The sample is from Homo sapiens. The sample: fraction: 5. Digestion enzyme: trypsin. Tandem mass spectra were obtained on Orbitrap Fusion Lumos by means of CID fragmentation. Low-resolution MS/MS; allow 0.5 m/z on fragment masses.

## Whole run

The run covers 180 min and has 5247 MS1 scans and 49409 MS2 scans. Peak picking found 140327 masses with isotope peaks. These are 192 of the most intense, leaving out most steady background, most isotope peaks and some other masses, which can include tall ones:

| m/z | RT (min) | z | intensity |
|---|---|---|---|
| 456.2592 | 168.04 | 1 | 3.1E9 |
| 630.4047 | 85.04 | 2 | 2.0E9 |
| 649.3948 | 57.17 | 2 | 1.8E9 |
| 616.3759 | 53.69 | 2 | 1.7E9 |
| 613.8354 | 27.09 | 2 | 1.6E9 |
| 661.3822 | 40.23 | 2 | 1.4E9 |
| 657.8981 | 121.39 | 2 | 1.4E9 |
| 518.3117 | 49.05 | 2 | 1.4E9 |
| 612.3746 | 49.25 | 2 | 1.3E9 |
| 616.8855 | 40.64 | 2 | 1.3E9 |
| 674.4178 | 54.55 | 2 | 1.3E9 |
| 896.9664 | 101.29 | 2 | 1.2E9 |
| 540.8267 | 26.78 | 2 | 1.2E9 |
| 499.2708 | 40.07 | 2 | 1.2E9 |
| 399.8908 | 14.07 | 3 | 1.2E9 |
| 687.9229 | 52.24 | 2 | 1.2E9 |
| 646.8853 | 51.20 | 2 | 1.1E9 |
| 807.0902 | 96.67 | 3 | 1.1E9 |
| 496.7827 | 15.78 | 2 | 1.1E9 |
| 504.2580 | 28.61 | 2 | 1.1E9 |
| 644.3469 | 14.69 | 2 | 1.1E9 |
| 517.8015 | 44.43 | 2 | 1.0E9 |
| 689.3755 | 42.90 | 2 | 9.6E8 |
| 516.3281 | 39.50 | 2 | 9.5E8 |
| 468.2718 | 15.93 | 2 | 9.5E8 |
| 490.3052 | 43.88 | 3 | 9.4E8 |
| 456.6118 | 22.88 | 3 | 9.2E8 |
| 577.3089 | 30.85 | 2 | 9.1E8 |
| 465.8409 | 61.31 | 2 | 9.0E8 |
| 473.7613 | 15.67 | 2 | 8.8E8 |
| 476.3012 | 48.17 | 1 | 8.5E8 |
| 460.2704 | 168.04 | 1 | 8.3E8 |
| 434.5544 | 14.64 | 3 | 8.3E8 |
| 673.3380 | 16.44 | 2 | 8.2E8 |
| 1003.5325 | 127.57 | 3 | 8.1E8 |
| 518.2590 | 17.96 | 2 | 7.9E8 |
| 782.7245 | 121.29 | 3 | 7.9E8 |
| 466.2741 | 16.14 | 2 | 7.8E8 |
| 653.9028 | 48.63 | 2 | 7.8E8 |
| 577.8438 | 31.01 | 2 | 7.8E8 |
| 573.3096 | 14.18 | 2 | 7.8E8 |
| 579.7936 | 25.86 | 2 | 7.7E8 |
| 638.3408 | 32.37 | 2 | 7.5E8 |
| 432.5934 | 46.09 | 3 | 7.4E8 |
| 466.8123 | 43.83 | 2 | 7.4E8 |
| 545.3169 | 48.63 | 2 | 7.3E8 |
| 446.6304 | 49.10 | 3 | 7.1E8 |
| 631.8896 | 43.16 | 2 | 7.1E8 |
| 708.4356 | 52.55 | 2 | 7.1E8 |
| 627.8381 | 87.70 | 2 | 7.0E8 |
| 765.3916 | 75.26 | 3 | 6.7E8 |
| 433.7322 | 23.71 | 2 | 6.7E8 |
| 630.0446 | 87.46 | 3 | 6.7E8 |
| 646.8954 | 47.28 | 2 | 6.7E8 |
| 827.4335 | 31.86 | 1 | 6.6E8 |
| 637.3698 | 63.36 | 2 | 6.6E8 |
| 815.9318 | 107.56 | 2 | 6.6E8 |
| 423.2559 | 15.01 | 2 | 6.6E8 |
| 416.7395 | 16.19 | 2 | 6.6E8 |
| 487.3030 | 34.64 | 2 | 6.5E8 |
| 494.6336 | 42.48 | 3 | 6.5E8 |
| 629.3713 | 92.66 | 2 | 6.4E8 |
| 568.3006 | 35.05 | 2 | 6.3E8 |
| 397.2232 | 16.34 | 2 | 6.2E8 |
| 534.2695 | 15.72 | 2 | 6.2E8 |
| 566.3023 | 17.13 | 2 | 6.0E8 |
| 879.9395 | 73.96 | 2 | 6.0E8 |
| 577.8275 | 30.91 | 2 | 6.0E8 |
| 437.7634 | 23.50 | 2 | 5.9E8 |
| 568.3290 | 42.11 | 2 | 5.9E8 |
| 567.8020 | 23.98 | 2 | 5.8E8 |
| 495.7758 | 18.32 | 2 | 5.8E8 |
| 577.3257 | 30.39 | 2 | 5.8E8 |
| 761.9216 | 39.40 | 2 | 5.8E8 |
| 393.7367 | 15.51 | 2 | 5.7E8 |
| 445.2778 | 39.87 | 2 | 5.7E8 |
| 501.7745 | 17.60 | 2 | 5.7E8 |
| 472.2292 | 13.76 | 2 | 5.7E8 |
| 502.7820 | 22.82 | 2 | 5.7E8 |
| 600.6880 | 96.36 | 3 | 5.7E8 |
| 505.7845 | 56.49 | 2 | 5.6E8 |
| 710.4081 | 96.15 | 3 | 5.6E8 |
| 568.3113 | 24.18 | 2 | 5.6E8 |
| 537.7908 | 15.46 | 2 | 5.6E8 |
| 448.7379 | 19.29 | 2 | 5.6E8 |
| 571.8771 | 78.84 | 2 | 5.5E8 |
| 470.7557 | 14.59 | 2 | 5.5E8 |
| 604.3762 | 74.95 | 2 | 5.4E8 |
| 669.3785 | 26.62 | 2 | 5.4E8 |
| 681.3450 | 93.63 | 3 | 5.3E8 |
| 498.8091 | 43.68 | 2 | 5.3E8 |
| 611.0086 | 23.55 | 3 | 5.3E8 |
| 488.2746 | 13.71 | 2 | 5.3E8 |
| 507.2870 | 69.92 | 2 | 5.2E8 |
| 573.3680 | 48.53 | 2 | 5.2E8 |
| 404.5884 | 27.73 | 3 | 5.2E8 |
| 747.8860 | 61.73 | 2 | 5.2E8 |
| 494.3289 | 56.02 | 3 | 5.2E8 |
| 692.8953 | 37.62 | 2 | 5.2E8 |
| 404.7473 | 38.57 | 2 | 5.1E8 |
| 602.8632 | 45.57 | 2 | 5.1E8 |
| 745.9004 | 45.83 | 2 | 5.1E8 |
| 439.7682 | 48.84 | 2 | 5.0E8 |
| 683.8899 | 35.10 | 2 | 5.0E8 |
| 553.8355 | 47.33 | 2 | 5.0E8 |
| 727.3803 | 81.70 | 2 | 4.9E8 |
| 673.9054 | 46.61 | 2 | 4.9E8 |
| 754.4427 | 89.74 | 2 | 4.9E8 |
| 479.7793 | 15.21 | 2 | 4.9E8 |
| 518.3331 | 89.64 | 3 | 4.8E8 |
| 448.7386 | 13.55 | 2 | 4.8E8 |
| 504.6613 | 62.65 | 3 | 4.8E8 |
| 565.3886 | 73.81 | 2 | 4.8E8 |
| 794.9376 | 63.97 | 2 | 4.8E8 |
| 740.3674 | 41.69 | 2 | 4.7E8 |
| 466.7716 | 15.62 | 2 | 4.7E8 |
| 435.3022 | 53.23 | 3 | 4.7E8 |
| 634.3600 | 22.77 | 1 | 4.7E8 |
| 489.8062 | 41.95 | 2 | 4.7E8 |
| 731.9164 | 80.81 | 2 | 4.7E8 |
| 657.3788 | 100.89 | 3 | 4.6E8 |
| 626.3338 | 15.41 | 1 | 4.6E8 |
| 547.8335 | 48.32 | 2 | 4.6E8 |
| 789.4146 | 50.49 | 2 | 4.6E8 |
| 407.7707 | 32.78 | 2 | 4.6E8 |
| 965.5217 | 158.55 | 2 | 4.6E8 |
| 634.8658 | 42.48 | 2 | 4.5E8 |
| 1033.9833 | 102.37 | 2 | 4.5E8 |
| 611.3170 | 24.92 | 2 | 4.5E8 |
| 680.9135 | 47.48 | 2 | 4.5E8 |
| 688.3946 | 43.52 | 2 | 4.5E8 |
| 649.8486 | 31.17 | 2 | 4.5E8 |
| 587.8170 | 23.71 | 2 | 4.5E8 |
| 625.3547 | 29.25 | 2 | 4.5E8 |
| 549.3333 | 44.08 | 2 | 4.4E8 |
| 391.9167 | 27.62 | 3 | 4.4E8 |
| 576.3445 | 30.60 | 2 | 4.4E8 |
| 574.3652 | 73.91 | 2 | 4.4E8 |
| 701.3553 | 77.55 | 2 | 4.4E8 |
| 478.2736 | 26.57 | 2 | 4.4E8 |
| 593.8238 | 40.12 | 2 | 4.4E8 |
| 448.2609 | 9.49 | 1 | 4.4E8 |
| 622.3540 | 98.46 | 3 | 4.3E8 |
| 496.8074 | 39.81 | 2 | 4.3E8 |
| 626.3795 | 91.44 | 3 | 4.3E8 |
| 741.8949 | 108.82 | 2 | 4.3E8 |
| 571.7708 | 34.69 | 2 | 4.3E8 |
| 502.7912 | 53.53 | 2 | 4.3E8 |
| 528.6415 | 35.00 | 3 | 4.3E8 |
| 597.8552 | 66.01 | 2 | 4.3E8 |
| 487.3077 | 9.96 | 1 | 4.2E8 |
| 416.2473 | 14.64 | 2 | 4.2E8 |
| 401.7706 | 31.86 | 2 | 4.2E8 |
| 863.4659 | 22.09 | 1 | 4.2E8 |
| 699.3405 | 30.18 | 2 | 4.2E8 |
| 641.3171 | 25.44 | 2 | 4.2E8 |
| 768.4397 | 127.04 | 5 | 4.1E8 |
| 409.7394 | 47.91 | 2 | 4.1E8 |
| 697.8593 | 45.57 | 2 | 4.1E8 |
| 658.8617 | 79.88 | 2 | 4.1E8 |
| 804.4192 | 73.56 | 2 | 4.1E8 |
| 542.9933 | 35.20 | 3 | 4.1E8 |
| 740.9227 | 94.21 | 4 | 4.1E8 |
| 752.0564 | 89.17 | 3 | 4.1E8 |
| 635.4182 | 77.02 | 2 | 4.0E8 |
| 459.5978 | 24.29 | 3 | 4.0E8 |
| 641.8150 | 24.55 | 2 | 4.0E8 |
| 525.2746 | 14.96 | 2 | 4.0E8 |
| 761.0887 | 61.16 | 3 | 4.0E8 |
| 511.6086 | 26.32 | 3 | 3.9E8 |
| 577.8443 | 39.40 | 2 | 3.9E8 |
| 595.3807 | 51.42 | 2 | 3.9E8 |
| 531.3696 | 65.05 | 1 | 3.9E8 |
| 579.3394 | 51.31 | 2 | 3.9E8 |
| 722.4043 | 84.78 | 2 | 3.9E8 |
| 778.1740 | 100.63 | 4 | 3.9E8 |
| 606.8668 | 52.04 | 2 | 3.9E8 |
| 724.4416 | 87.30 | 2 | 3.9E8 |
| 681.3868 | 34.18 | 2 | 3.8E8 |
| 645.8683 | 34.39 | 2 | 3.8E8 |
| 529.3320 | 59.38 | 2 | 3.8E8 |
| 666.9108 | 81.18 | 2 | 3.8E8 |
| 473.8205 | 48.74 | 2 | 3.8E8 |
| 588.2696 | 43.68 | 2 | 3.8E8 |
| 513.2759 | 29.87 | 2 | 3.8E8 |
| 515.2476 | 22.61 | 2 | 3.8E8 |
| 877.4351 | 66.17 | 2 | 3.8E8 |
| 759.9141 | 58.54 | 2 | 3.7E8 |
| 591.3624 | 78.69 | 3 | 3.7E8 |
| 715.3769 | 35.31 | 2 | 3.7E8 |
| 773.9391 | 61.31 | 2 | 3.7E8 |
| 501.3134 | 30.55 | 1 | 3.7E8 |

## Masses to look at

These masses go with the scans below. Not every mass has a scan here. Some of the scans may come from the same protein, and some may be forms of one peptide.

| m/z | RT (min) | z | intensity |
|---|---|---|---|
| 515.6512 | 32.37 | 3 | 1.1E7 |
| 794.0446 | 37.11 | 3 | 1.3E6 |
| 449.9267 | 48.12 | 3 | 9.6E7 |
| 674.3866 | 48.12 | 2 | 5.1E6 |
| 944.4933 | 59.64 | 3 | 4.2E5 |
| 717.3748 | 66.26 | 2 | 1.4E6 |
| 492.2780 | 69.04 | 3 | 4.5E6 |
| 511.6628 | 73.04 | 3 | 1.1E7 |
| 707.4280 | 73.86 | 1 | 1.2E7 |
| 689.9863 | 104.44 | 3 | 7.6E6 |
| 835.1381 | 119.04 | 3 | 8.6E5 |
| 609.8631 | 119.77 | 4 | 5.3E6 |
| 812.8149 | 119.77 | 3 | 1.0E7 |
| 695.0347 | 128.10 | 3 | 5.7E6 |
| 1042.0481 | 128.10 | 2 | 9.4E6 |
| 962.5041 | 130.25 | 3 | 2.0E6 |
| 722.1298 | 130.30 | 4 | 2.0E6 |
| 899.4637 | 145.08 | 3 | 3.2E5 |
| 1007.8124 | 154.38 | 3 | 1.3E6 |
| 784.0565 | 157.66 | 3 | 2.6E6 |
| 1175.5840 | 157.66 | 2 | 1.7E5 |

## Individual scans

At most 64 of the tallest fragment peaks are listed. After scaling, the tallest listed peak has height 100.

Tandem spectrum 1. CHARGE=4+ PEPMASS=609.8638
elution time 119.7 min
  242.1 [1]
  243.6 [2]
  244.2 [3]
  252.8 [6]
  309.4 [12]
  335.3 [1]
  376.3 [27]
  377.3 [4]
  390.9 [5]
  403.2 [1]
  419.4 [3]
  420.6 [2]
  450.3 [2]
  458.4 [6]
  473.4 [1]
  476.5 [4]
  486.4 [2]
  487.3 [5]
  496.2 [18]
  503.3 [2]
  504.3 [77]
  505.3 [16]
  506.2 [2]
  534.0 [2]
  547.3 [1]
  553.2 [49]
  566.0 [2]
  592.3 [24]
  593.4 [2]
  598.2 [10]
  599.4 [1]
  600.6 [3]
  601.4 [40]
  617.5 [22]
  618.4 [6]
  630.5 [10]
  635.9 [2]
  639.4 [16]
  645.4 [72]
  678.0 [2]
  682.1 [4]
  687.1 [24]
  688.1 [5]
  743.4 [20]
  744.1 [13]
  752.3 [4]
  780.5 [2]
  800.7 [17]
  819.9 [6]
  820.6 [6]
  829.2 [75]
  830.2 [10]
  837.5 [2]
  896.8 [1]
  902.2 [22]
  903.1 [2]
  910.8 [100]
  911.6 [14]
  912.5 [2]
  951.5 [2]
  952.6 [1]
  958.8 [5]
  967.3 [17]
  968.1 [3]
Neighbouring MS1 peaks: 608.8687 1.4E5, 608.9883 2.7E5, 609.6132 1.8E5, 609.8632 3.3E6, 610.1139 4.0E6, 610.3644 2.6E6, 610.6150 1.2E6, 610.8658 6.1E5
Candidate sequences:
1. [TMT6plex]-TK[TMT6plex]EEALELINGYIQK[TMT6plex] 99%
Annotation:
  242.1 [1] = ?
  243.6 [2] = ?
  244.2 [3] = ?
  252.8 [6] = y2++
  309.4 [12] = y3++
  335.3 [1] = ?
  376.3 [27] = y1
  377.3 [4] = y1 isotope
  390.9 [5] = y4++
  403.2 [1] = ?
  419.4 [3] = y5++
  420.6 [2] = ?
  450.3 [2] = ?
  458.4 [6] = ?
  473.4 [1] = ?
  476.5 [4] = y6++
  486.4 [2] = y2-H2O
  487.3 [5] = y2-NH3
  496.2 [18] = ?
  503.3 [2] = ?
  504.3 [77] = y2
  505.3 [16] = y2 isotope
  506.2 [2] = ?
  534.0 [2] = ?
  547.3 [1] = ?
  553.2 [49] = ?
  566.0 [2] = b6++
  592.3 [24] = ?
  593.4 [2] = ?
  598.2 [10] = ?
  599.4 [1] = ?
  600.6 [3] = ?
  601.4 [40] = ?
  617.5 [22] = y3
  618.4 [6] = y3 isotope
  630.5 [10] = b7++
  635.9 [2] = ?
  639.4 [16] = ?
  645.4 [72] = ?
  678.0 [2] = ?
  682.1 [4] = ?
  687.1 [24] = b8++
  688.1 [5] = ?
  743.4 [20] = b9++
  744.1 [13] = ?
  752.3 [4] = ?
  780.5 [2] = y4
  800.7 [17] = b10++
  819.9 [6] = ?
  820.6 [6] = ?
  829.2 [75] = b11++
  830.2 [10] = ?
  837.5 [2] = y5
  896.8 [1] = ?
  902.2 [22] = ?
  903.1 [2] = ?
  910.8 [100] = b12++
  911.6 [14] = ?
  912.5 [2] = ?
  951.5 [2] = y6
  952.6 [1] = y6 isotope
  958.8 [5] = ?
  967.3 [17] = b13++
  968.1 [3] = ?

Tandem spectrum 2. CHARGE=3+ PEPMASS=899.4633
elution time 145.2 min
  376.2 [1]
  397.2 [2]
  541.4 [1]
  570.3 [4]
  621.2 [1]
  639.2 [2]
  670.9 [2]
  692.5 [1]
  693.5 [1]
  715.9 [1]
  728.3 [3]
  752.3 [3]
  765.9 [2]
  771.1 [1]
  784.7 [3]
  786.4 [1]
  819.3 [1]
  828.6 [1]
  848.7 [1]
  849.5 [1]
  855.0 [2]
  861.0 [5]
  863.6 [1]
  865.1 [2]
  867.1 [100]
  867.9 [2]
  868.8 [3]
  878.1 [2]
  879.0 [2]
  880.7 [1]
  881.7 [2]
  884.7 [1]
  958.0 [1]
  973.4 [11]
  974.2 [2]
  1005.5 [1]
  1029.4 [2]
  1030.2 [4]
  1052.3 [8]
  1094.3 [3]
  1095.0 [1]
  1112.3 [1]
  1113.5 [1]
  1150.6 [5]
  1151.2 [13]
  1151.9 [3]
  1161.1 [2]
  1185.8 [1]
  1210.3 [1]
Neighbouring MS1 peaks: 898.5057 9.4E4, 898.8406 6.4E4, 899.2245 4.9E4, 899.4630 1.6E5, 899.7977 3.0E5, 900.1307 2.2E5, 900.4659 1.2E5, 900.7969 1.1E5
Candidate sequences: not identified

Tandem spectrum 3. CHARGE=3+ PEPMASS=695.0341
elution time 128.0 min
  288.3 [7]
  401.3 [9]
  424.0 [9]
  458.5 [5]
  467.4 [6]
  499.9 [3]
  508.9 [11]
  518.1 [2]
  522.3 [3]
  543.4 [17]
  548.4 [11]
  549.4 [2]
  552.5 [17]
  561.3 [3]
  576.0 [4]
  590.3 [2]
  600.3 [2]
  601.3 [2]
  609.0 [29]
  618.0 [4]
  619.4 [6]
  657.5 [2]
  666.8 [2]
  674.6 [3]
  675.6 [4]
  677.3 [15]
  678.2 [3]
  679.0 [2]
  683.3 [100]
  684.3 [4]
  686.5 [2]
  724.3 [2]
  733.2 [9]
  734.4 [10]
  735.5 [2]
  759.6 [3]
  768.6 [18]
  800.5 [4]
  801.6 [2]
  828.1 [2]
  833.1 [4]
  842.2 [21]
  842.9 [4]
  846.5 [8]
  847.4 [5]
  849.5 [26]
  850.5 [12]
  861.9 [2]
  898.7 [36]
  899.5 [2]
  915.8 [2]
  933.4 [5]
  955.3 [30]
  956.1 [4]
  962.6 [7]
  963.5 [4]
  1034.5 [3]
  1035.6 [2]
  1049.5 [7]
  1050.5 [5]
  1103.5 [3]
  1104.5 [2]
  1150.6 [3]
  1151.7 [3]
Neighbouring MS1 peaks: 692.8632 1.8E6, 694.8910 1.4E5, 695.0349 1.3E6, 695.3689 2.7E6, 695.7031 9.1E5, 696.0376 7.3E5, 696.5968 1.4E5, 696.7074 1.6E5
Candidate sequences:
1. [TMT6plex]-EYPNLSTSLDDAFLLR 99%
Annotation:
  288.3 [7] = y2
  401.3 [9] = y3
  424.0 [9] = b5++
  458.5 [5] = ?
  467.4 [6] = ?
  499.9 [3] = ?
  508.9 [11] = ?
  518.1 [2] = ?
  522.3 [3] = b2
  543.4 [17] = ?
  548.4 [11] = y4
  549.4 [2] = y4 isotope
  552.5 [17] = b8-H2O++
  561.3 [3] = b8++
  576.0 [4] = y10++
  590.3 [2] = ?
  600.3 [2] = ?
  601.3 [2] = ?
  609.0 [29] = b9-H2O++
  618.0 [4] = b9++
  619.4 [6] = ?
  657.5 [2] = ?
  666.8 [2] = ?
  674.6 [3] = ?
  675.6 [4] = ?
  677.3 [15] = ?
  678.2 [3] = ?
  679.0 [2] = ?
  683.3 [100] = ?
  684.3 [4] = ?
  686.5 [2] = ?
  724.3 [2] = ?
  733.2 [9] = y13++ or b11++
  734.4 [10] = y6
  735.5 [2] = y6 isotope
  759.6 [3] = ?
  768.6 [18] = b12++
  800.5 [4] = ?
  801.6 [2] = ?
  828.1 [2] = ?
  833.1 [4] = ?
  842.2 [21] = b13++
  842.9 [4] = ?
  846.5 [8] = b5
  847.4 [5] = b5 isotope
  849.5 [26] = y7
  850.5 [12] = y7 isotope
  861.9 [2] = ?
  898.7 [36] = b14++
  899.5 [2] = ?
  915.8 [2] = ?
  933.4 [5] = b6
  955.3 [30] = b15++
  956.1 [4] = ?
  962.6 [7] = y8
  963.5 [4] = y8 isotope
  1034.5 [3] = b7
  1035.6 [2] = b7 isotope
  1049.5 [7] = y9
  1050.5 [5] = y9 isotope
  1103.5 [3] = b8-H2O
  1104.5 [2] = b8-H2O isotope
  1150.6 [3] = y10
  1151.7 [3] = y10 isotope

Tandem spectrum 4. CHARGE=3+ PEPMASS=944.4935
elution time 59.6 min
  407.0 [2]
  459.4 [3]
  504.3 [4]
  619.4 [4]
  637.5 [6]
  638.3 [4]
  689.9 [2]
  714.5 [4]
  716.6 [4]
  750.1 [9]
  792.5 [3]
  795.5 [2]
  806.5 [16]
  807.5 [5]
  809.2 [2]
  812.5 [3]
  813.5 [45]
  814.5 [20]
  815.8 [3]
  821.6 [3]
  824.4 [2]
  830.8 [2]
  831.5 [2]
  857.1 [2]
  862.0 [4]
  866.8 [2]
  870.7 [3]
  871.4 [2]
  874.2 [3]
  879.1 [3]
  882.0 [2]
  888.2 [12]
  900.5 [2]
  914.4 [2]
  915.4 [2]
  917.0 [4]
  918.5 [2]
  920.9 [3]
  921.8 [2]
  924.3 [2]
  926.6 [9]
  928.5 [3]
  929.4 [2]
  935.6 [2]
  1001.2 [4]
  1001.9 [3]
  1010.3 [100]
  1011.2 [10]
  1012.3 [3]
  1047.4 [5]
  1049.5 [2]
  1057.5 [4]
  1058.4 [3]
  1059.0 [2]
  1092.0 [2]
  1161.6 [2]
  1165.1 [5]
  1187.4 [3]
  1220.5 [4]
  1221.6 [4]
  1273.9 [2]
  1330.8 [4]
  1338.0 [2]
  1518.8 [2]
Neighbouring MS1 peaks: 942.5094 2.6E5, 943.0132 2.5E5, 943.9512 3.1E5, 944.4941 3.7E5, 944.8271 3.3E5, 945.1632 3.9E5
Candidate sequences:
1. [TMT6plex]-NDK[TMT6plex]EAAGEGPALYEDPPDQK[TMT6plex] 99%
Annotation:
  407.0 [2] = ?
  459.4 [3] = b2
  504.3 [4] = y2
  619.4 [4] = y3
  637.5 [6] = b8++
  638.3 [4] = ?
  689.9 [2] = ?
  714.5 [4] = b10++
  716.6 [4] = ?
  750.1 [9] = b11++
  792.5 [3] = ?
  795.5 [2] = ?
  806.5 [16] = b12++
  807.5 [5] = ?
  809.2 [2] = ?
  812.5 [3] = ?
  813.5 [45] = y5
  814.5 [20] = y5 isotope
  815.8 [3] = ?
  821.6 [3] = ?
  824.4 [2] = ?
  830.8 [2] = ?
  831.5 [2] = ?
  857.1 [2] = ?
  862.0 [4] = ?
  866.8 [2] = ?
  870.7 [3] = ?
  871.4 [2] = ?
  874.2 [3] = ?
  879.1 [3] = b13-H2O++
  882.0 [2] = ?
  888.2 [12] = b13++
  900.5 [2] = ?
  914.4 [2] = ?
  915.4 [2] = ?
  917.0 [4] = ?
  918.5 [2] = ?
  920.9 [3] = ?
  921.8 [2] = ?
  924.3 [2] = ?
  926.6 [9] = ?
  928.5 [3] = ?
  929.4 [2] = ?
  935.6 [2] = ?
  1001.2 [4] = ?
  1001.9 [3] = ?
  1010.3 [100] = b15++
  1011.2 [10] = ?
  1012.3 [3] = ?
  1047.4 [5] = ?
  1049.5 [2] = ?
  1057.5 [4] = y7
  1058.4 [3] = y7 isotope
  1059.0 [2] = ?
  1092.0 [2] = ?
  1161.6 [2] = ?
  1165.1 [5] = ?
  1187.4 [3] = y18++
  1220.5 [4] = y8
  1221.6 [4] = y8 isotope
  1273.9 [2] = ?
  1330.8 [4] = b9
  1338.0 [2] = ?
  1518.8 [2] = ?

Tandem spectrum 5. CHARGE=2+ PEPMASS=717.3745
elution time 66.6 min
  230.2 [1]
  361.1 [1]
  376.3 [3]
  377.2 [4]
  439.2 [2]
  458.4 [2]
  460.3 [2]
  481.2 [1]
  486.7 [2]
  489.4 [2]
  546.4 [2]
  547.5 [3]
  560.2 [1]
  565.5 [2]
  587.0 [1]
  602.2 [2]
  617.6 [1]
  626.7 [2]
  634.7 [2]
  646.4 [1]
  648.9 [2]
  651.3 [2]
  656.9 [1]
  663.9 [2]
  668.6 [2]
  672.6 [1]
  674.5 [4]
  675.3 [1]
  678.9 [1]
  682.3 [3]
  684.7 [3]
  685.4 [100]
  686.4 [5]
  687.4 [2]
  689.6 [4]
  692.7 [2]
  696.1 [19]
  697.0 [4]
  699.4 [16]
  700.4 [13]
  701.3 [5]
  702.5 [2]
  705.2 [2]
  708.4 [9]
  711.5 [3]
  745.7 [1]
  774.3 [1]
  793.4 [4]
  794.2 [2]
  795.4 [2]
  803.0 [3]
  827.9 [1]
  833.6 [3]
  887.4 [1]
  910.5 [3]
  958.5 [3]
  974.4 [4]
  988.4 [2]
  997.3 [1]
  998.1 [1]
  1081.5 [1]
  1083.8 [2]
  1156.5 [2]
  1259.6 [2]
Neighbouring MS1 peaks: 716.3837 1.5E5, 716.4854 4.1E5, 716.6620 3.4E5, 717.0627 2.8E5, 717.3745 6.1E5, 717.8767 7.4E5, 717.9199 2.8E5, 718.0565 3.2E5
Candidate sequences:
1. [TMT6plex]-MDASVQPGPFR 45%
Annotation:
  230.2 [1] = ?
  361.1 [1] = ?
  376.3 [3] = ?
  377.2 [4] = ?
  439.2 [2] = ?
  458.4 [2] = ?
  460.3 [2] = ?
  481.2 [1] = ?
  486.7 [2] = ?
  489.4 [2] = ?
  546.4 [2] = ?
  547.5 [3] = b3
  560.2 [1] = ?
  565.5 [2] = ?
  587.0 [1] = ?
  602.2 [2] = ?
  617.6 [1] = ?
  626.7 [2] = ?
  634.7 [2] = ?
  646.4 [1] = ?
  648.9 [2] = ?
  651.3 [2] = ?
  656.9 [1] = ?
  663.9 [2] = ?
  668.6 [2] = ?
  672.6 [1] = ?
  674.5 [4] = ?
  675.3 [1] = ?
  678.9 [1] = ?
  682.3 [3] = ?
  684.7 [3] = ?
  685.4 [100] = ?
  686.4 [5] = ?
  687.4 [2] = ?
  689.6 [4] = ?
  692.7 [2] = ?
  696.1 [19] = ?
  697.0 [4] = ?
  699.4 [16] = ?
  700.4 [13] = ?
  701.3 [5] = ?
  702.5 [2] = ?
  705.2 [2] = ?
  708.4 [9] = prec-H2O++
  711.5 [3] = ?
  745.7 [1] = ?
  774.3 [1] = ?
  793.4 [4] = ?
  794.2 [2] = ?
  795.4 [2] = ?
  803.0 [3] = ?
  827.9 [1] = ?
  833.6 [3] = ?
  887.4 [1] = ?
  910.5 [3] = ?
  958.5 [3] = ?
  974.4 [4] = ?
  988.4 [2] = ?
  997.3 [1] = ?
  998.1 [1] = ?
  1081.5 [1] = ?
  1083.8 [2] = ?
  1156.5 [2] = ?
  1259.6 [2] = ?

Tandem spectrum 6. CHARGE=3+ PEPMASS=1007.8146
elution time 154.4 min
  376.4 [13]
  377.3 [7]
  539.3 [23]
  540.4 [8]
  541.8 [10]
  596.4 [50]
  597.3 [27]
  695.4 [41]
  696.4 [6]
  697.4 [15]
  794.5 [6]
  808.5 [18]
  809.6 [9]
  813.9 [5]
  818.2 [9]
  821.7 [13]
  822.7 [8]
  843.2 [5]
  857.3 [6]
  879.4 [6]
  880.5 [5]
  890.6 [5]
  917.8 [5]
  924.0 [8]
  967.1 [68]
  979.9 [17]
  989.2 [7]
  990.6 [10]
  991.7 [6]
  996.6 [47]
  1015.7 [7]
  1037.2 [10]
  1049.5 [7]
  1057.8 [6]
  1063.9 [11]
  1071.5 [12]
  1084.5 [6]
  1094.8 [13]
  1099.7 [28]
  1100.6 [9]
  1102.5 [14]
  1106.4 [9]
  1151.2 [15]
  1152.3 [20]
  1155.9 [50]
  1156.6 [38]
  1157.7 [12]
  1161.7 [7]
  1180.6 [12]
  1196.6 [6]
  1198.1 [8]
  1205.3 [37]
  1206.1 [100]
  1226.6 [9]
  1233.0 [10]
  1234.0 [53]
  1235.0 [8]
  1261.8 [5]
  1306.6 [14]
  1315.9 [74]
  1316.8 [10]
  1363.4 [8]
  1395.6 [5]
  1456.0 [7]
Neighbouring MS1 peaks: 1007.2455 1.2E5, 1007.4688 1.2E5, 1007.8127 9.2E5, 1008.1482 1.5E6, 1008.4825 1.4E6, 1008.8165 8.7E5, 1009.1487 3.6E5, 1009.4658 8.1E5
Candidate sequences: none found

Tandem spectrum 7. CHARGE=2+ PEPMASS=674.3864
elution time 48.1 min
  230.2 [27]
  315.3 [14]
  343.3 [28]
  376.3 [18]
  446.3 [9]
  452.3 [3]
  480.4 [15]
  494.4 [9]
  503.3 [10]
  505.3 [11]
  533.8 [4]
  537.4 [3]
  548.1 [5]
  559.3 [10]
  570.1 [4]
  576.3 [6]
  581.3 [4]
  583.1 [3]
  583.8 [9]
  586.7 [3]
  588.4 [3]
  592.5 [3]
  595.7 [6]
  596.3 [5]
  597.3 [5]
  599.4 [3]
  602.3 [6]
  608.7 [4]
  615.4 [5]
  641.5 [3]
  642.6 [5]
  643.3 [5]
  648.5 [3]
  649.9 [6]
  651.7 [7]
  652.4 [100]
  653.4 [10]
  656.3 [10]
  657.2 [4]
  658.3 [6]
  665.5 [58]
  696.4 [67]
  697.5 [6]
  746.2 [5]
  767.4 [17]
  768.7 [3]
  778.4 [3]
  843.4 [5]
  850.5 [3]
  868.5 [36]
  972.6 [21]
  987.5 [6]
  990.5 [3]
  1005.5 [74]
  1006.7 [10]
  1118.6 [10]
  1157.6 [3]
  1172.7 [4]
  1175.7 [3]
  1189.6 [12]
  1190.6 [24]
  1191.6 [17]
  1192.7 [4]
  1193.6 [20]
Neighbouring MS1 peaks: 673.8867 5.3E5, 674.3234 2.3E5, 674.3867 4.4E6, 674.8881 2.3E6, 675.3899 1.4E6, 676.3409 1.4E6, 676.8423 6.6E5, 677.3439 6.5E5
Candidate sequences:
1. [TMT6plex]-IHTDFEK[TMT6plex] 99%
Annotation:
  230.2 [27] = ?
  315.3 [14] = a1
  343.3 [28] = b1
  376.3 [18] = y1
  446.3 [9] = ?
  452.3 [3] = a2
  480.4 [15] = b2
  494.4 [9] = y6-H2O++
  503.3 [10] = y6++
  505.3 [11] = y2
  533.8 [4] = ?
  537.4 [3] = ?
  548.1 [5] = ?
  559.3 [10] = ?
  570.1 [4] = ?
  576.3 [6] = ?
  581.3 [4] = b3
  583.1 [3] = ?
  583.8 [9] = ?
  586.7 [3] = ?
  588.4 [3] = ?
  592.5 [3] = ?
  595.7 [6] = ?
  596.3 [5] = ?
  597.3 [5] = ?
  599.4 [3] = ?
  602.3 [6] = ?
  608.7 [4] = ?
  615.4 [5] = ?
  641.5 [3] = ?
  642.6 [5] = ?
  643.3 [5] = ?
  648.5 [3] = ?
  649.9 [6] = ?
  651.7 [7] = ?
  652.4 [100] = y3
  653.4 [10] = y3 isotope
  656.3 [10] = ?
  657.2 [4] = ?
  658.3 [6] = ?
  665.5 [58] = prec-H2O++
  696.4 [67] = b4
  697.5 [6] = b4 isotope
  746.2 [5] = ?
  767.4 [17] = y4
  768.7 [3] = ?
  778.4 [3] = ?
  843.4 [5] = b5
  850.5 [3] = y5-H2O
  868.5 [36] = y5
  972.6 [21] = b6
  987.5 [6] = y6-H2O
  990.5 [3] = ?
  1005.5 [74] = y6
  1006.7 [10] = ?
  1118.6 [10] = ?
  1157.6 [3] = ?
  1172.7 [4] = ?
  1175.7 [3] = ?
  1189.6 [12] = ?
  1190.6 [24] = ?
  1191.6 [17] = ?
  1192.7 [4] = ?
  1193.6 [20] = ?

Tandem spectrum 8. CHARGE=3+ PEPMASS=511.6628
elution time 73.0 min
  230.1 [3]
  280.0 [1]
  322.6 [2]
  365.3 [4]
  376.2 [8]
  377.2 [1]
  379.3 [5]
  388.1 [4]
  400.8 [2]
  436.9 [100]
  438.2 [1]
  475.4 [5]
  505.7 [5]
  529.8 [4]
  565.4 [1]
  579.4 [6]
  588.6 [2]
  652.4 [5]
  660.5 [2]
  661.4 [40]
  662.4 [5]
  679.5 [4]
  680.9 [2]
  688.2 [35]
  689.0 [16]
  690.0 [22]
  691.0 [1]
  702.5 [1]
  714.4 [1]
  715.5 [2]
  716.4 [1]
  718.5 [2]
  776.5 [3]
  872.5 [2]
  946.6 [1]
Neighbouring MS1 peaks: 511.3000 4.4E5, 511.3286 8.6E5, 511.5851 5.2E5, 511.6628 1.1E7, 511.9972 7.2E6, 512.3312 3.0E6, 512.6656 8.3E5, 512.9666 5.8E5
Candidate sequences:
1. [TMT6plex]-K[TMT6plex]GLDWVK[TMT6plex] 99%
Annotation:
  230.1 [3] = ?
  280.0 [1] = ?
  322.6 [2] = ?
  365.3 [4] = ?
  376.2 [8] = y1
  377.2 [1] = y1 isotope
  379.3 [5] = b3++
  388.1 [4] = ?
  400.8 [2] = ?
  436.9 [100] = b4++
  438.2 [1] = ?
  475.4 [5] = y2
  505.7 [5] = prec-H2O+++
  529.8 [4] = b5++
  565.4 [1] = ?
  579.4 [6] = b6++
  588.6 [2] = ?
  652.4 [5] = ?
  660.5 [2] = ?
  661.4 [40] = y3
  662.4 [5] = y3 isotope
  679.5 [4] = ?
  680.9 [2] = ?
  688.2 [35] = ?
  689.0 [16] = ?
  690.0 [22] = ?
  691.0 [1] = ?
  702.5 [1] = ?
  714.4 [1] = ?
  715.5 [2] = ?
  716.4 [1] = ?
  718.5 [2] = ?
  776.5 [3] = y4
  872.5 [2] = b4
  946.6 [1] = y6

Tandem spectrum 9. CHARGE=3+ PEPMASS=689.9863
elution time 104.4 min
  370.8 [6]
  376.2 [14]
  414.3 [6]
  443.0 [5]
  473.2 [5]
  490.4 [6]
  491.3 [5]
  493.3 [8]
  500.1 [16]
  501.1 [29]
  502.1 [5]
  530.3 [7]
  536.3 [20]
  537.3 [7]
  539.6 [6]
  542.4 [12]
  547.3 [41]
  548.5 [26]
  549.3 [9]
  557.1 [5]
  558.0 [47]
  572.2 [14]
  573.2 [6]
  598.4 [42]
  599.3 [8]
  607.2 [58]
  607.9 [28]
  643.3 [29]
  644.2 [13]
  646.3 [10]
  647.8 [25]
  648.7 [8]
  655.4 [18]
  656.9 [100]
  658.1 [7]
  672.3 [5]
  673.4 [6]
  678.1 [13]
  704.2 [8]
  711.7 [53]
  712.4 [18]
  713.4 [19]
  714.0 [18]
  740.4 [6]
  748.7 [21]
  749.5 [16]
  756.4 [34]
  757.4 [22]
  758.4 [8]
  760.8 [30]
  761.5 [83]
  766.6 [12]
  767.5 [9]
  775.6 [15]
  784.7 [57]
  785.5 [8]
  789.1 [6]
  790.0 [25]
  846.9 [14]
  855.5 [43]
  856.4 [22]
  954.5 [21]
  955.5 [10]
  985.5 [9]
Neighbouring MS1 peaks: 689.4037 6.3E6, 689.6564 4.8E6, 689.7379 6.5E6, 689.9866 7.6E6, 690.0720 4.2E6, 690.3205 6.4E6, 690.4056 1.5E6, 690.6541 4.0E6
Candidate sequences:
1. [TMT6plex]-IGY[Phospho]PDDIVS[Phospho]NDNK[TMT6plex] 35%
Annotation:
  370.8 [6] = ?
  376.2 [14] = y1
  414.3 [6] = ?
  443.0 [5] = ?
  473.2 [5] = y2-NH3
  490.4 [6] = y2
  491.3 [5] = ?
  493.3 [8] = y6++
  500.1 [16] = ?
  501.1 [29] = y7-H3PO4++
  502.1 [5] = ?
  530.3 [7] = ?
  536.3 [20] = ?
  537.3 [7] = ?
  539.6 [6] = ?
  542.4 [12] = b7++
  547.3 [41] = ?
  548.5 [26] = ?
  549.3 [9] = ?
  557.1 [5] = ?
  558.0 [47] = ?
  572.2 [14] = ?
  573.2 [6] = ?
  598.4 [42] = ?
  599.3 [8] = ?
  607.2 [58] = y8++
  607.9 [28] = ?
  643.3 [29] = b3
  644.2 [13] = b3 isotope
  646.3 [10] = ?
  647.8 [25] = ?
  648.7 [8] = ?
  655.4 [18] = ?
  656.9 [100] = ?
  658.1 [7] = ?
  672.3 [5] = ?
  673.4 [6] = ?
  678.1 [13] = ?
  704.2 [8] = ?
  711.7 [53] = ?
  712.4 [18] = ?
  713.4 [19] = y10++
  714.0 [18] = ?
  740.4 [6] = b4
  748.7 [21] = ?
  749.5 [16] = ?
  756.4 [34] = ?
  757.4 [22] = ?
  758.4 [8] = ?
  760.8 [30] = ?
  761.5 [83] = ?
  766.6 [12] = ?
  767.5 [9] = ?
  775.6 [15] = ?
  784.7 [57] = ?
  785.5 [8] = ?
  789.1 [6] = ?
  790.0 [25] = b11++
  846.9 [14] = b12++
  855.5 [43] = b5
  856.4 [22] = b5 isotope
  954.5 [21] = ?
  955.5 [10] = ?
  985.5 [9] = y6

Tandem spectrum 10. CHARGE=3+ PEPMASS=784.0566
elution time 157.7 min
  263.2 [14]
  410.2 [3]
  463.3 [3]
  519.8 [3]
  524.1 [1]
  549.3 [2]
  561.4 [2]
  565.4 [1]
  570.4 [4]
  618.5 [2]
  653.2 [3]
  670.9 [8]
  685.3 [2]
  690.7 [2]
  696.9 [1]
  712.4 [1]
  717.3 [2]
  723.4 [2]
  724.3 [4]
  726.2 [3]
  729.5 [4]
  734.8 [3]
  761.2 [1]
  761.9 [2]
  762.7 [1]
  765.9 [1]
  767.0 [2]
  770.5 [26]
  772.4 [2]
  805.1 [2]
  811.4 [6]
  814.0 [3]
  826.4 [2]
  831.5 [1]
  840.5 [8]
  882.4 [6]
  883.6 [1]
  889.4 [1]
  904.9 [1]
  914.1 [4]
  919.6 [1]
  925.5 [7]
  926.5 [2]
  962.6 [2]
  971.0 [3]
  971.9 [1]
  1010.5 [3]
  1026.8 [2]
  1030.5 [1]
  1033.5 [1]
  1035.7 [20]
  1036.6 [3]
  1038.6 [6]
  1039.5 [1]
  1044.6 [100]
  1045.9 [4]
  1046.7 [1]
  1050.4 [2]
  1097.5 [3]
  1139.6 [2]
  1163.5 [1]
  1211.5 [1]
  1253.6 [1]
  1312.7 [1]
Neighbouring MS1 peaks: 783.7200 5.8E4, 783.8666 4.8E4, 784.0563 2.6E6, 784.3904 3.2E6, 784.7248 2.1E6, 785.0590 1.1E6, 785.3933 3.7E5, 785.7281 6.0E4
Candidate sequences:
1. [TMT6plex]-STFFNVLTNSQASAENFPF 99%
Annotation:
  263.2 [14] = y2
  410.2 [3] = y3
  463.3 [3] = ?
  519.8 [3] = ?
  524.1 [1] = ?
  549.3 [2] = ?
  561.4 [2] = ?
  565.4 [1] = ?
  570.4 [4] = ?
  618.5 [2] = ?
  653.2 [3] = y5
  670.9 [8] = b10++
  685.3 [2] = ?
  690.7 [2] = ?
  696.9 [1] = ?
  712.4 [1] = ?
  717.3 [2] = ?
  723.4 [2] = ?
  724.3 [4] = y6
  726.2 [3] = ?
  729.5 [4] = ?
  734.8 [3] = b11++
  761.2 [1] = ?
  761.9 [2] = ?
  762.7 [1] = ?
  765.9 [1] = ?
  767.0 [2] = ?
  770.5 [26] = b12++
  772.4 [2] = ?
  805.1 [2] = ?
  811.4 [6] = y7
  814.0 [3] = b13++
  826.4 [2] = b5
  831.5 [1] = ?
  840.5 [8] = b14-H2O++
  882.4 [6] = y8
  883.6 [1] = y8 isotope
  889.4 [1] = ?
  904.9 [1] = ?
  914.1 [4] = b15++
  919.6 [1] = ?
  925.5 [7] = b6
  926.5 [2] = b6 isotope
  962.6 [2] = ?
  971.0 [3] = b16++
  971.9 [1] = ?
  1010.5 [3] = y9
  1026.8 [2] = ?
  1030.5 [1] = ?
  1033.5 [1] = ?
  1035.7 [20] = b17-H2O++
  1036.6 [3] = ?
  1038.6 [6] = b7
  1039.5 [1] = b7 isotope
  1044.6 [100] = b17++
  1045.9 [4] = ?
  1046.7 [1] = ?
  1050.4 [2] = ?
  1097.5 [3] = y10
  1139.6 [2] = b8
  1163.5 [1] = ?
  1211.5 [1] = y11
  1253.6 [1] = ?
  1312.7 [1] = ?

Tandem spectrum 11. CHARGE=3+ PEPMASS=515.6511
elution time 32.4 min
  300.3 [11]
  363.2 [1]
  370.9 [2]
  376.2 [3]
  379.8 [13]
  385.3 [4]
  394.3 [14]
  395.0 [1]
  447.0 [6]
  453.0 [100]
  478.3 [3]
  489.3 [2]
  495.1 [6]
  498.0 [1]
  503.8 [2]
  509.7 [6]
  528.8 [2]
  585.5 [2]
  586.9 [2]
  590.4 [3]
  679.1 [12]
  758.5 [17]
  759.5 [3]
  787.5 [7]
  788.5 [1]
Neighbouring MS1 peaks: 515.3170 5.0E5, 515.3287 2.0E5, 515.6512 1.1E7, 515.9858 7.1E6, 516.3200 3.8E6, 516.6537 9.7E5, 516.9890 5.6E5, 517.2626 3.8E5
Candidate sequences:
1. TSPSGK[TMT6plex]PATLK[TMT6plex] 99%
Annotation:
  300.3 [11] = ?
  363.2 [1] = ?
  370.9 [2] = ?
  376.2 [3] = y1
  379.8 [13] = y5++
  385.3 [4] = b6-H2O++
  394.3 [14] = b6++
  395.0 [1] = ?
  447.0 [6] = ?
  453.0 [100] = y9+++
  478.3 [3] = b8++
  489.3 [2] = ?
  495.1 [6] = ?
  498.0 [1] = ?
  503.8 [2] = ?
  509.7 [6] = prec-H2O+++
  528.8 [2] = ?
  585.5 [2] = b10++
  586.9 [2] = ?
  590.4 [3] = y3
  679.1 [12] = y9++
  758.5 [17] = y5
  759.5 [3] = y5 isotope
  787.5 [7] = b6
  788.5 [1] = b6 isotope

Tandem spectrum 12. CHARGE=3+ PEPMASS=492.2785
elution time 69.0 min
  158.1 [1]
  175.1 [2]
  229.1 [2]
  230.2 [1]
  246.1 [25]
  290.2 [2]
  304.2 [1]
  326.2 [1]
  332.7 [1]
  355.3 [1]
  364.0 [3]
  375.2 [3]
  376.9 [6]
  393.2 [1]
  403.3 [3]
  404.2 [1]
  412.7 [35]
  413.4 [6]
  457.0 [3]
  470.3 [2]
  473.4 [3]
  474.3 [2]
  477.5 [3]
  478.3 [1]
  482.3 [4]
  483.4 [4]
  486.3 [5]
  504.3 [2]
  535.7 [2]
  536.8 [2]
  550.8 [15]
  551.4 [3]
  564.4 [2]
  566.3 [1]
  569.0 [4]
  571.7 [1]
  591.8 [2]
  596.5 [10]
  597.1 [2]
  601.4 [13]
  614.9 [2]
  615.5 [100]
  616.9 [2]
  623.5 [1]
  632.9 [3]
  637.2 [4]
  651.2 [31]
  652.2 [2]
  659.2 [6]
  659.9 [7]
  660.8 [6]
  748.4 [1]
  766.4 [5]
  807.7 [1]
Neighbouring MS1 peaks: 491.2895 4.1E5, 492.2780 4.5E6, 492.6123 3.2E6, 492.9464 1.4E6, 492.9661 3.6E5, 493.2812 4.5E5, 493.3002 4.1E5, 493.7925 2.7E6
Candidate sequences:
1. [TMT6plex]-LRPLDFEEAR 99%
Annotation:
  158.1 [1] = ?
  175.1 [2] = y1
  229.1 [2] = y2-NH3
  230.2 [1] = ?
  246.1 [25] = y2
  290.2 [2] = ?
  304.2 [1] = ?
  326.2 [1] = ?
  332.7 [1] = ?
  355.3 [1] = ?
  364.0 [3] = ?
  375.2 [3] = y3
  376.9 [6] = ?
  393.2 [1] = ?
  403.3 [3] = ?
  404.2 [1] = ?
  412.7 [35] = b5++
  413.4 [6] = ?
  457.0 [3] = ?
  470.3 [2] = ?
  473.4 [3] = ?
  474.3 [2] = ?
  477.5 [3] = ?
  478.3 [1] = ?
  482.3 [4] = b2-NH3
  483.4 [4] = ?
  486.3 [5] = ?
  504.3 [2] = ?
  535.7 [2] = ?
  536.8 [2] = ?
  550.8 [15] = b7++
  551.4 [3] = ?
  564.4 [2] = ?
  566.3 [1] = ?
  569.0 [4] = ?
  571.7 [1] = ?
  591.8 [2] = ?
  596.5 [10] = b3
  597.1 [2] = ?
  601.4 [13] = ?
  614.9 [2] = ?
  615.5 [100] = b8++
  616.9 [2] = ?
  623.5 [1] = ?
  632.9 [3] = ?
  637.2 [4] = ?
  651.2 [31] = b9++ or y5
  652.2 [2] = ?
  659.2 [6] = ?
  659.9 [7] = ?
  660.8 [6] = ?
  748.4 [1] = ?
  766.4 [5] = y6
  807.7 [1] = ?

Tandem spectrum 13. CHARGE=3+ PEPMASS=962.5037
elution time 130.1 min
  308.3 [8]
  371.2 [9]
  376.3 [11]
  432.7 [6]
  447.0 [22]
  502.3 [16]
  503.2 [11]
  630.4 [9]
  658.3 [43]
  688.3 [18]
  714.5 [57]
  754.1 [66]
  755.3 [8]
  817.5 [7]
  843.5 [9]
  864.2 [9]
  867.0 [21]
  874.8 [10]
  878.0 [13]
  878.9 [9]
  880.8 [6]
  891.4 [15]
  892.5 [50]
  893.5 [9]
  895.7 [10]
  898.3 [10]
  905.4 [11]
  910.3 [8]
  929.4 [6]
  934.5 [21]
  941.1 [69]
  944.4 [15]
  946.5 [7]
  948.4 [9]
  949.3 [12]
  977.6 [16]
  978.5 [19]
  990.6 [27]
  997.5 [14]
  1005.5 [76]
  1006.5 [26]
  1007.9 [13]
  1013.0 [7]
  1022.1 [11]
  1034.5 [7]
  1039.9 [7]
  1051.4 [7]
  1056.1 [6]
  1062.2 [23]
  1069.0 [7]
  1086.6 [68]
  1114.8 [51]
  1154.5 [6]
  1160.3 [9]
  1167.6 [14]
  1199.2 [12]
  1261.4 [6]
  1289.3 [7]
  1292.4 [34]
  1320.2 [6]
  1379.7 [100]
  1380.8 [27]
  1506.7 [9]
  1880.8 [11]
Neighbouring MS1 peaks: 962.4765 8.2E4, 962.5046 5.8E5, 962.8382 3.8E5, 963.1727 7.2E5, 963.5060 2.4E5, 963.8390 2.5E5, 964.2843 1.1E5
Candidate sequences:
1. [TMT6plex]-DIAEPHIPC[Carbamidomethyl]LMPEYFEPQIK[TMT6plex] 99%
Annotation:
  308.3 [8] = ?
  371.2 [9] = ?
  376.3 [11] = y1
  432.7 [6] = ?
  447.0 [22] = b6++
  502.3 [16] = ?
  503.2 [11] = ?
  630.4 [9] = a4
  658.3 [43] = b4
  688.3 [18] = b10++
  714.5 [57] = y4
  754.1 [66] = b11++
  755.3 [8] = b5
  817.5 [7] = ?
  843.5 [9] = y5
  864.2 [9] = ?
  867.0 [21] = b13++
  874.8 [10] = ?
  878.0 [13] = ?
  878.9 [9] = ?
  880.8 [6] = ?
  891.4 [15] = ?
  892.5 [50] = b6 or y12++
  893.5 [9] = ?
  895.7 [10] = ?
  898.3 [10] = ?
  905.4 [11] = ?
  910.3 [8] = ?
  929.4 [6] = ?
  934.5 [21] = ?
  941.1 [69] = y13++
  944.4 [15] = ?
  946.5 [7] = ?
  948.4 [9] = b14++
  949.3 [12] = ?
  977.6 [16] = a7
  978.5 [19] = ?
  990.6 [27] = y6
  997.5 [14] = y14++
  1005.5 [76] = b7
  1006.5 [26] = b7 isotope
  1007.9 [13] = ?
  1013.0 [7] = b15-H2O++
  1022.1 [11] = b15++
  1034.5 [7] = ?
  1039.9 [7] = ?
  1051.4 [7] = ?
  1056.1 [6] = ?
  1062.2 [23] = ?
  1069.0 [7] = ?
  1086.6 [68] = b16++
  1114.8 [51] = y16++
  1154.5 [6] = ?
  1160.3 [9] = ?
  1167.6 [14] = ?
  1199.2 [12] = b18++
  1261.4 [6] = ?
  1289.3 [7] = ?
  1292.4 [34] = ?
  1320.2 [6] = ?
  1379.7 [100] = y9
  1380.8 [27] = y9 isotope
  1506.7 [9] = b11
  1880.8 [11] = y13

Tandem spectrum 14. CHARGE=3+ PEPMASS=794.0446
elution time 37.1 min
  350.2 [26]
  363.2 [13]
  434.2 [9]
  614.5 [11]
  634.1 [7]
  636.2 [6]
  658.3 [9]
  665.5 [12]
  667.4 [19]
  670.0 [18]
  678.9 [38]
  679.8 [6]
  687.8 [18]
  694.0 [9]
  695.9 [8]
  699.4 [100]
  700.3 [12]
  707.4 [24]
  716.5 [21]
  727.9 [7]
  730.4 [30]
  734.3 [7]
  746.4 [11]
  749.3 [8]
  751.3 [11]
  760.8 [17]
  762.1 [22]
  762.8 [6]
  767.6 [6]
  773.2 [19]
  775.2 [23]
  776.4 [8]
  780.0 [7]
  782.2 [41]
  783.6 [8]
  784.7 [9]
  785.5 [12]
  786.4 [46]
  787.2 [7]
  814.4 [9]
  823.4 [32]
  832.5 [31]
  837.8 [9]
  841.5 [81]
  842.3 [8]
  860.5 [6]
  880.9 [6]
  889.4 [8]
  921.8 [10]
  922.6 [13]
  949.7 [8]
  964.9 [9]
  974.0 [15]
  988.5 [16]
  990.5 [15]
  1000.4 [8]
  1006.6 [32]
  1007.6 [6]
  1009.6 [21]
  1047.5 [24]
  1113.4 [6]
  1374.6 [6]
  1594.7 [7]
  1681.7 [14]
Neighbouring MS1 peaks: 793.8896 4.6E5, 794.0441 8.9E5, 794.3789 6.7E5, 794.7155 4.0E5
Candidate sequences:
1. [TMT6plex]-GADAGSSGGTGPTEGYSPPAASTR 90%
Annotation:
  350.2 [26] = y7++
  363.2 [13] = y3
  434.2 [9] = y4
  614.5 [11] = b13-H2O++
  634.1 [7] = ?
  636.2 [6] = ?
  658.3 [9] = y13-H2O++
  665.5 [12] = ?
  667.4 [19] = y13++
  670.0 [18] = ?
  678.9 [38] = b14-H2O++
  679.8 [6] = ?
  687.8 [18] = b14++
  694.0 [9] = ?
  695.9 [8] = y14++
  699.4 [100] = y7
  700.3 [12] = y7 isotope
  707.4 [24] = b15-H2O++
  716.5 [21] = b15++
  727.9 [7] = ?
  730.4 [30] = ?
  734.3 [7] = ?
  746.4 [11] = y15++
  749.3 [8] = ?
  751.3 [11] = ?
  760.8 [17] = ?
  762.1 [22] = ?
  762.8 [6] = ?
  767.6 [6] = ?
  773.2 [19] = ?
  775.2 [23] = y16++ or b7
  776.4 [8] = ?
  780.0 [7] = ?
  782.2 [41] = ?
  783.6 [8] = ?
  784.7 [9] = ?
  785.5 [12] = ?
  786.4 [46] = y8
  787.2 [7] = y8 isotope
  814.4 [9] = b8-H2O
  823.4 [32] = ?
  832.5 [31] = b8
  837.8 [9] = ?
  841.5 [81] = b17++
  842.3 [8] = ?
  860.5 [6] = ?
  880.9 [6] = b18-H2O++
  889.4 [8] = b9
  921.8 [10] = ?
  922.6 [13] = ?
  949.7 [8] = y9
  964.9 [9] = b20-H2O++
  974.0 [15] = b20++
  988.5 [16] = y10-H2O
  990.5 [15] = b10
  1000.4 [8] = b21-H2O++
  1006.6 [32] = y10
  1007.6 [6] = y10 isotope
  1009.6 [21] = b21++
  1047.5 [24] = b11 or y23++
  1113.4 [6] = ?
  1374.6 [6] = b14
  1594.7 [7] = b16
  1681.7 [14] = b17

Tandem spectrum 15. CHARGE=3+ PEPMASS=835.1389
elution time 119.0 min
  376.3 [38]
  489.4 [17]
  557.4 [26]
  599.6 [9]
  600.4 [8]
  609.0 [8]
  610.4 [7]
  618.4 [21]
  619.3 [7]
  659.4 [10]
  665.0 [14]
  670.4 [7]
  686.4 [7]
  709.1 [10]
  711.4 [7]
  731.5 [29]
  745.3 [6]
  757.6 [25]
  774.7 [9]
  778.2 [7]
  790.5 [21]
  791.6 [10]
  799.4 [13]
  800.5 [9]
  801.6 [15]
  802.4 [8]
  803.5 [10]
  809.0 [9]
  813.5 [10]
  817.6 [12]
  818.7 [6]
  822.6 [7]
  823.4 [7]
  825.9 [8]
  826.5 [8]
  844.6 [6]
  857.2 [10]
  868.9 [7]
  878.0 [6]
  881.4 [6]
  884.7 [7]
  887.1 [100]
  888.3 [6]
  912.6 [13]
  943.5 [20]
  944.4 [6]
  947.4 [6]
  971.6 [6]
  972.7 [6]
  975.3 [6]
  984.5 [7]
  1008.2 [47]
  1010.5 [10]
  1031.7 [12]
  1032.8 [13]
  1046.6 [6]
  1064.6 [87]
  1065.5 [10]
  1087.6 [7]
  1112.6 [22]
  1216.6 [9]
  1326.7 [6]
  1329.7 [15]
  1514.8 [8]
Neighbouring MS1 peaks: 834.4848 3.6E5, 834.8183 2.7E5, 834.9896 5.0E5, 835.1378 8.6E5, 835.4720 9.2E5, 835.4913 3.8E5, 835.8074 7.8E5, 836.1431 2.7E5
Candidate sequences:
1. [TMT6plex]-NVSETQQSLLSDQILELK[TMT6plex] 99%
Annotation:
  376.3 [38] = y1
  489.4 [17] = y2
  557.4 [26] = ?
  599.6 [9] = ?
  600.4 [8] = ?
  609.0 [8] = b9++
  610.4 [7] = ?
  618.4 [21] = y3
  619.3 [7] = y3 isotope
  659.4 [10] = b4
  665.0 [14] = ?
  670.4 [7] = ?
  686.4 [7] = ?
  709.1 [10] = b11++
  711.4 [7] = ?
  731.5 [29] = y4
  745.3 [6] = ?
  757.6 [25] = b12-H2O++
  774.7 [9] = ?
  778.2 [7] = ?
  790.5 [21] = ?
  791.6 [10] = ?
  799.4 [13] = y12-H2O++
  800.5 [9] = ?
  801.6 [15] = ?
  802.4 [8] = ?
  803.5 [10] = ?
  809.0 [9] = y12++
  813.5 [10] = ?
  817.6 [12] = ?
  818.7 [6] = ?
  822.6 [7] = ?
  823.4 [7] = ?
  825.9 [8] = ?
  826.5 [8] = y5-H2O
  844.6 [6] = y5
  857.2 [10] = ?
  868.9 [7] = ?
  878.0 [6] = b14-H2O++
  881.4 [6] = ?
  884.7 [7] = ?
  887.1 [100] = b14++
  888.3 [6] = ?
  912.6 [13] = ?
  943.5 [20] = b15++
  944.4 [6] = ?
  947.4 [6] = ?
  971.6 [6] = ?
  972.7 [6] = ?
  975.3 [6] = ?
  984.5 [7] = ?
  1008.2 [47] = b16++
  1010.5 [10] = ?
  1031.7 [12] = ?
  1032.8 [13] = ?
  1046.6 [6] = ?
  1064.6 [87] = b17++
  1065.5 [10] = ?
  1087.6 [7] = y7
  1112.6 [22] = ?
  1216.6 [9] = b9
  1326.7 [6] = ?
  1329.7 [15] = b10
  1514.8 [8] = b12-NH3

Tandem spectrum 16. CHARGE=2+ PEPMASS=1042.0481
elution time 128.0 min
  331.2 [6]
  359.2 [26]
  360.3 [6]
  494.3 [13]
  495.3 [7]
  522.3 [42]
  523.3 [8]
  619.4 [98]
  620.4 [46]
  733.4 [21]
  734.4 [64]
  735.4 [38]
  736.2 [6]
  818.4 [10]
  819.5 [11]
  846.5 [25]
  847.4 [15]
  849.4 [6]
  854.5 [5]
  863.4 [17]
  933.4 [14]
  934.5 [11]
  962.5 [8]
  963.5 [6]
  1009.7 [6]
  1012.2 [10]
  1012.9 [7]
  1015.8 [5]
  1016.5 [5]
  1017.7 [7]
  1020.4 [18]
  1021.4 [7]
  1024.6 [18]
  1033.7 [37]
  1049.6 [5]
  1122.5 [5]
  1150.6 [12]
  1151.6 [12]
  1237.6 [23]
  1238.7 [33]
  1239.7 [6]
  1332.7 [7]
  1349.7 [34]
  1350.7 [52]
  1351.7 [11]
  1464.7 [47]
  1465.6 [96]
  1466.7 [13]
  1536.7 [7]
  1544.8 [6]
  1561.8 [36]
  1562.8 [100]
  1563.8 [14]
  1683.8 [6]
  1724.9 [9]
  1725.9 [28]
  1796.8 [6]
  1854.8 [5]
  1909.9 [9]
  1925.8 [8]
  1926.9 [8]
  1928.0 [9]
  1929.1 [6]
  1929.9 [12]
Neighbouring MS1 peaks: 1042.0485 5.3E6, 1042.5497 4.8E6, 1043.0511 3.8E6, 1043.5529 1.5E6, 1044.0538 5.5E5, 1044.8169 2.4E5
The same neutral mass as scan 3, in a different charge state and at about the same time. The peaks in common include that scan's b2, b5, b6, y6, y7, y8, y9 and y10.
Candidate sequences:
1. [TMT6plex]-EYPNLSTSLDDAFLLR 99%
Annotation:
  331.2 [6] = a1
  359.2 [26] = b1
  360.3 [6] = b1 isotope
  494.3 [13] = a2
  495.3 [7] = ?
  522.3 [42] = b2
  523.3 [8] = b2 isotope
  619.4 [98] = y5 or b3
  620.4 [46] = ?
  733.4 [21] = b4
  734.4 [64] = y6
  735.4 [38] = y6 isotope
  736.2 [6] = ?
  818.4 [10] = a5
  819.5 [11] = ?
  846.5 [25] = b5
  847.4 [15] = b5 isotope
  849.4 [6] = y7
  854.5 [5] = ?
  863.4 [17] = y15++
  933.4 [14] = b6
  934.5 [11] = b6 isotope
  962.5 [8] = y8
  963.5 [6] = ?
  1009.7 [6] = ?
  1012.2 [10] = ?
  1012.9 [7] = ?
  1015.8 [5] = ?
  1016.5 [5] = b7-H2O
  1017.7 [7] = b7-NH3
  1020.4 [18] = ?
  1021.4 [7] = ?
  1024.6 [18] = ?
  1033.7 [37] = ?
  1049.6 [5] = y9
  1122.5 [5] = ?
  1150.6 [12] = y10
  1151.6 [12] = ?
  1237.6 [23] = y11
  1238.7 [33] = ?
  1239.7 [6] = ?
  1332.7 [7] = ?
  1349.7 [34] = b10
  1350.7 [52] = y12
  1351.7 [11] = y12 isotope
  1464.7 [47] = y13 or b11
  1465.6 [96] = ?
  1466.7 [13] = ?
  1536.7 [7] = ?
  1544.8 [6] = y14-NH3
  1561.8 [36] = y14
  1562.8 [100] = ?
  1563.8 [14] = ?
  1683.8 [6] = ?
  1724.9 [9] = y15
  1725.9 [28] = ?
  1796.8 [6] = ?
  1854.8 [5] = ?
  1909.9 [9] = ?
  1925.8 [8] = ?
  1926.9 [8] = ?
  1928.0 [9] = ?
  1929.1 [6] = ?
  1929.9 [12] = ?

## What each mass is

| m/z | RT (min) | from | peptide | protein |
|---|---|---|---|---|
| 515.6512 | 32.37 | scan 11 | TSPSGK[TMT6plex]PATLK[TMT6plex] | APEX1 |
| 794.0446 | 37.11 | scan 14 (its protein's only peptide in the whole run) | [TMT6plex]-GADAGSSGGTGPTEGYSPPAASTR | VCF1 (rests on one peptide) |
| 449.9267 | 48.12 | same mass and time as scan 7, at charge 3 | [TMT6plex]-IHTDFEK[TMT6plex] | OLA1 |
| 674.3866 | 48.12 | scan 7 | [TMT6plex]-IHTDFEK[TMT6plex] | OLA1 |
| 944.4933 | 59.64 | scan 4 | [TMT6plex]-NDK[TMT6plex]EAAGEGPALYEDPPDQK[TMT6plex] | APEX1 |
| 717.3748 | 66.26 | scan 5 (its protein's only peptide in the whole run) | [TMT6plex]-MDASVQPGPFR (only a guess) | RHOBTB1, if the peptide is right (rests on one peptide) |
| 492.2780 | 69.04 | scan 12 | [TMT6plex]-LRPLDFEEAR | KIFBP |
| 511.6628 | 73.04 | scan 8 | [TMT6plex]-K[TMT6plex]GLDWVK[TMT6plex] | APEX1 |
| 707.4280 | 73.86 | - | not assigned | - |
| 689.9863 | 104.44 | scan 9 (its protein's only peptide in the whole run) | [TMT6plex]-IGY[Phospho]PDDIVS[Phospho]NDNK[TMT6plex] (only a guess) | MME, if the peptide is right (rests on one peptide) |
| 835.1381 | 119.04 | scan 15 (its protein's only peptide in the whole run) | [TMT6plex]-NVSETQQSLLSDQILELK[TMT6plex] | NIN (rests on one peptide) |
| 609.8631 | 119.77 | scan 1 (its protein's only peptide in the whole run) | [TMT6plex]-TK[TMT6plex]EEALELINGYIQK[TMT6plex] | PIN1 (rests on one peptide) |
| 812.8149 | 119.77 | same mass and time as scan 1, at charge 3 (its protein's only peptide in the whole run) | [TMT6plex]-TK[TMT6plex]EEALELINGYIQK[TMT6plex] | PIN1 (rests on one peptide) |
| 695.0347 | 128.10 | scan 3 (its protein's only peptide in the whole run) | [TMT6plex]-EYPNLSTSLDDAFLLR | TTPAL (rests on one peptide) |
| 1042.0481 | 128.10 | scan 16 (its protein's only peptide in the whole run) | [TMT6plex]-EYPNLSTSLDDAFLLR | TTPAL (rests on one peptide) |
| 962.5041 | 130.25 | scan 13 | [TMT6plex]-DIAEPHIPC[Carbamidomethyl]LMPEYFEPQIK[TMT6plex] | PTCD3 |
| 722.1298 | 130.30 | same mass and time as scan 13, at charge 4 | [TMT6plex]-DIAEPHIPC[Carbamidomethyl]LMPEYFEPQIK[TMT6plex] | PTCD3 |
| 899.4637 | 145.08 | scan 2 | not assigned | - |
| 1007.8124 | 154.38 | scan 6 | not assigned | - |
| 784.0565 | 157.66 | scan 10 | [TMT6plex]-STFFNVLTNSQASAENFPF | OLA1 |
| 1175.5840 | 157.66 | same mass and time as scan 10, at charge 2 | [TMT6plex]-STFFNVLTNSQASAENFPF | OLA1 |

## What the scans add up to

- Scans 4, 8 and 11: 3 peptides of DNA repair nuclease/redox regulator APEX1 (APEX1, P27695). These scans cover residues 33-63 and 79-85 of its 318 residues.
- Scans 7 and 10: 2 peptides of Obg-like ATPase 1 (OLA1, Q9NTK5). These scans cover residues 36-54 and 334-340 of its 396 residues.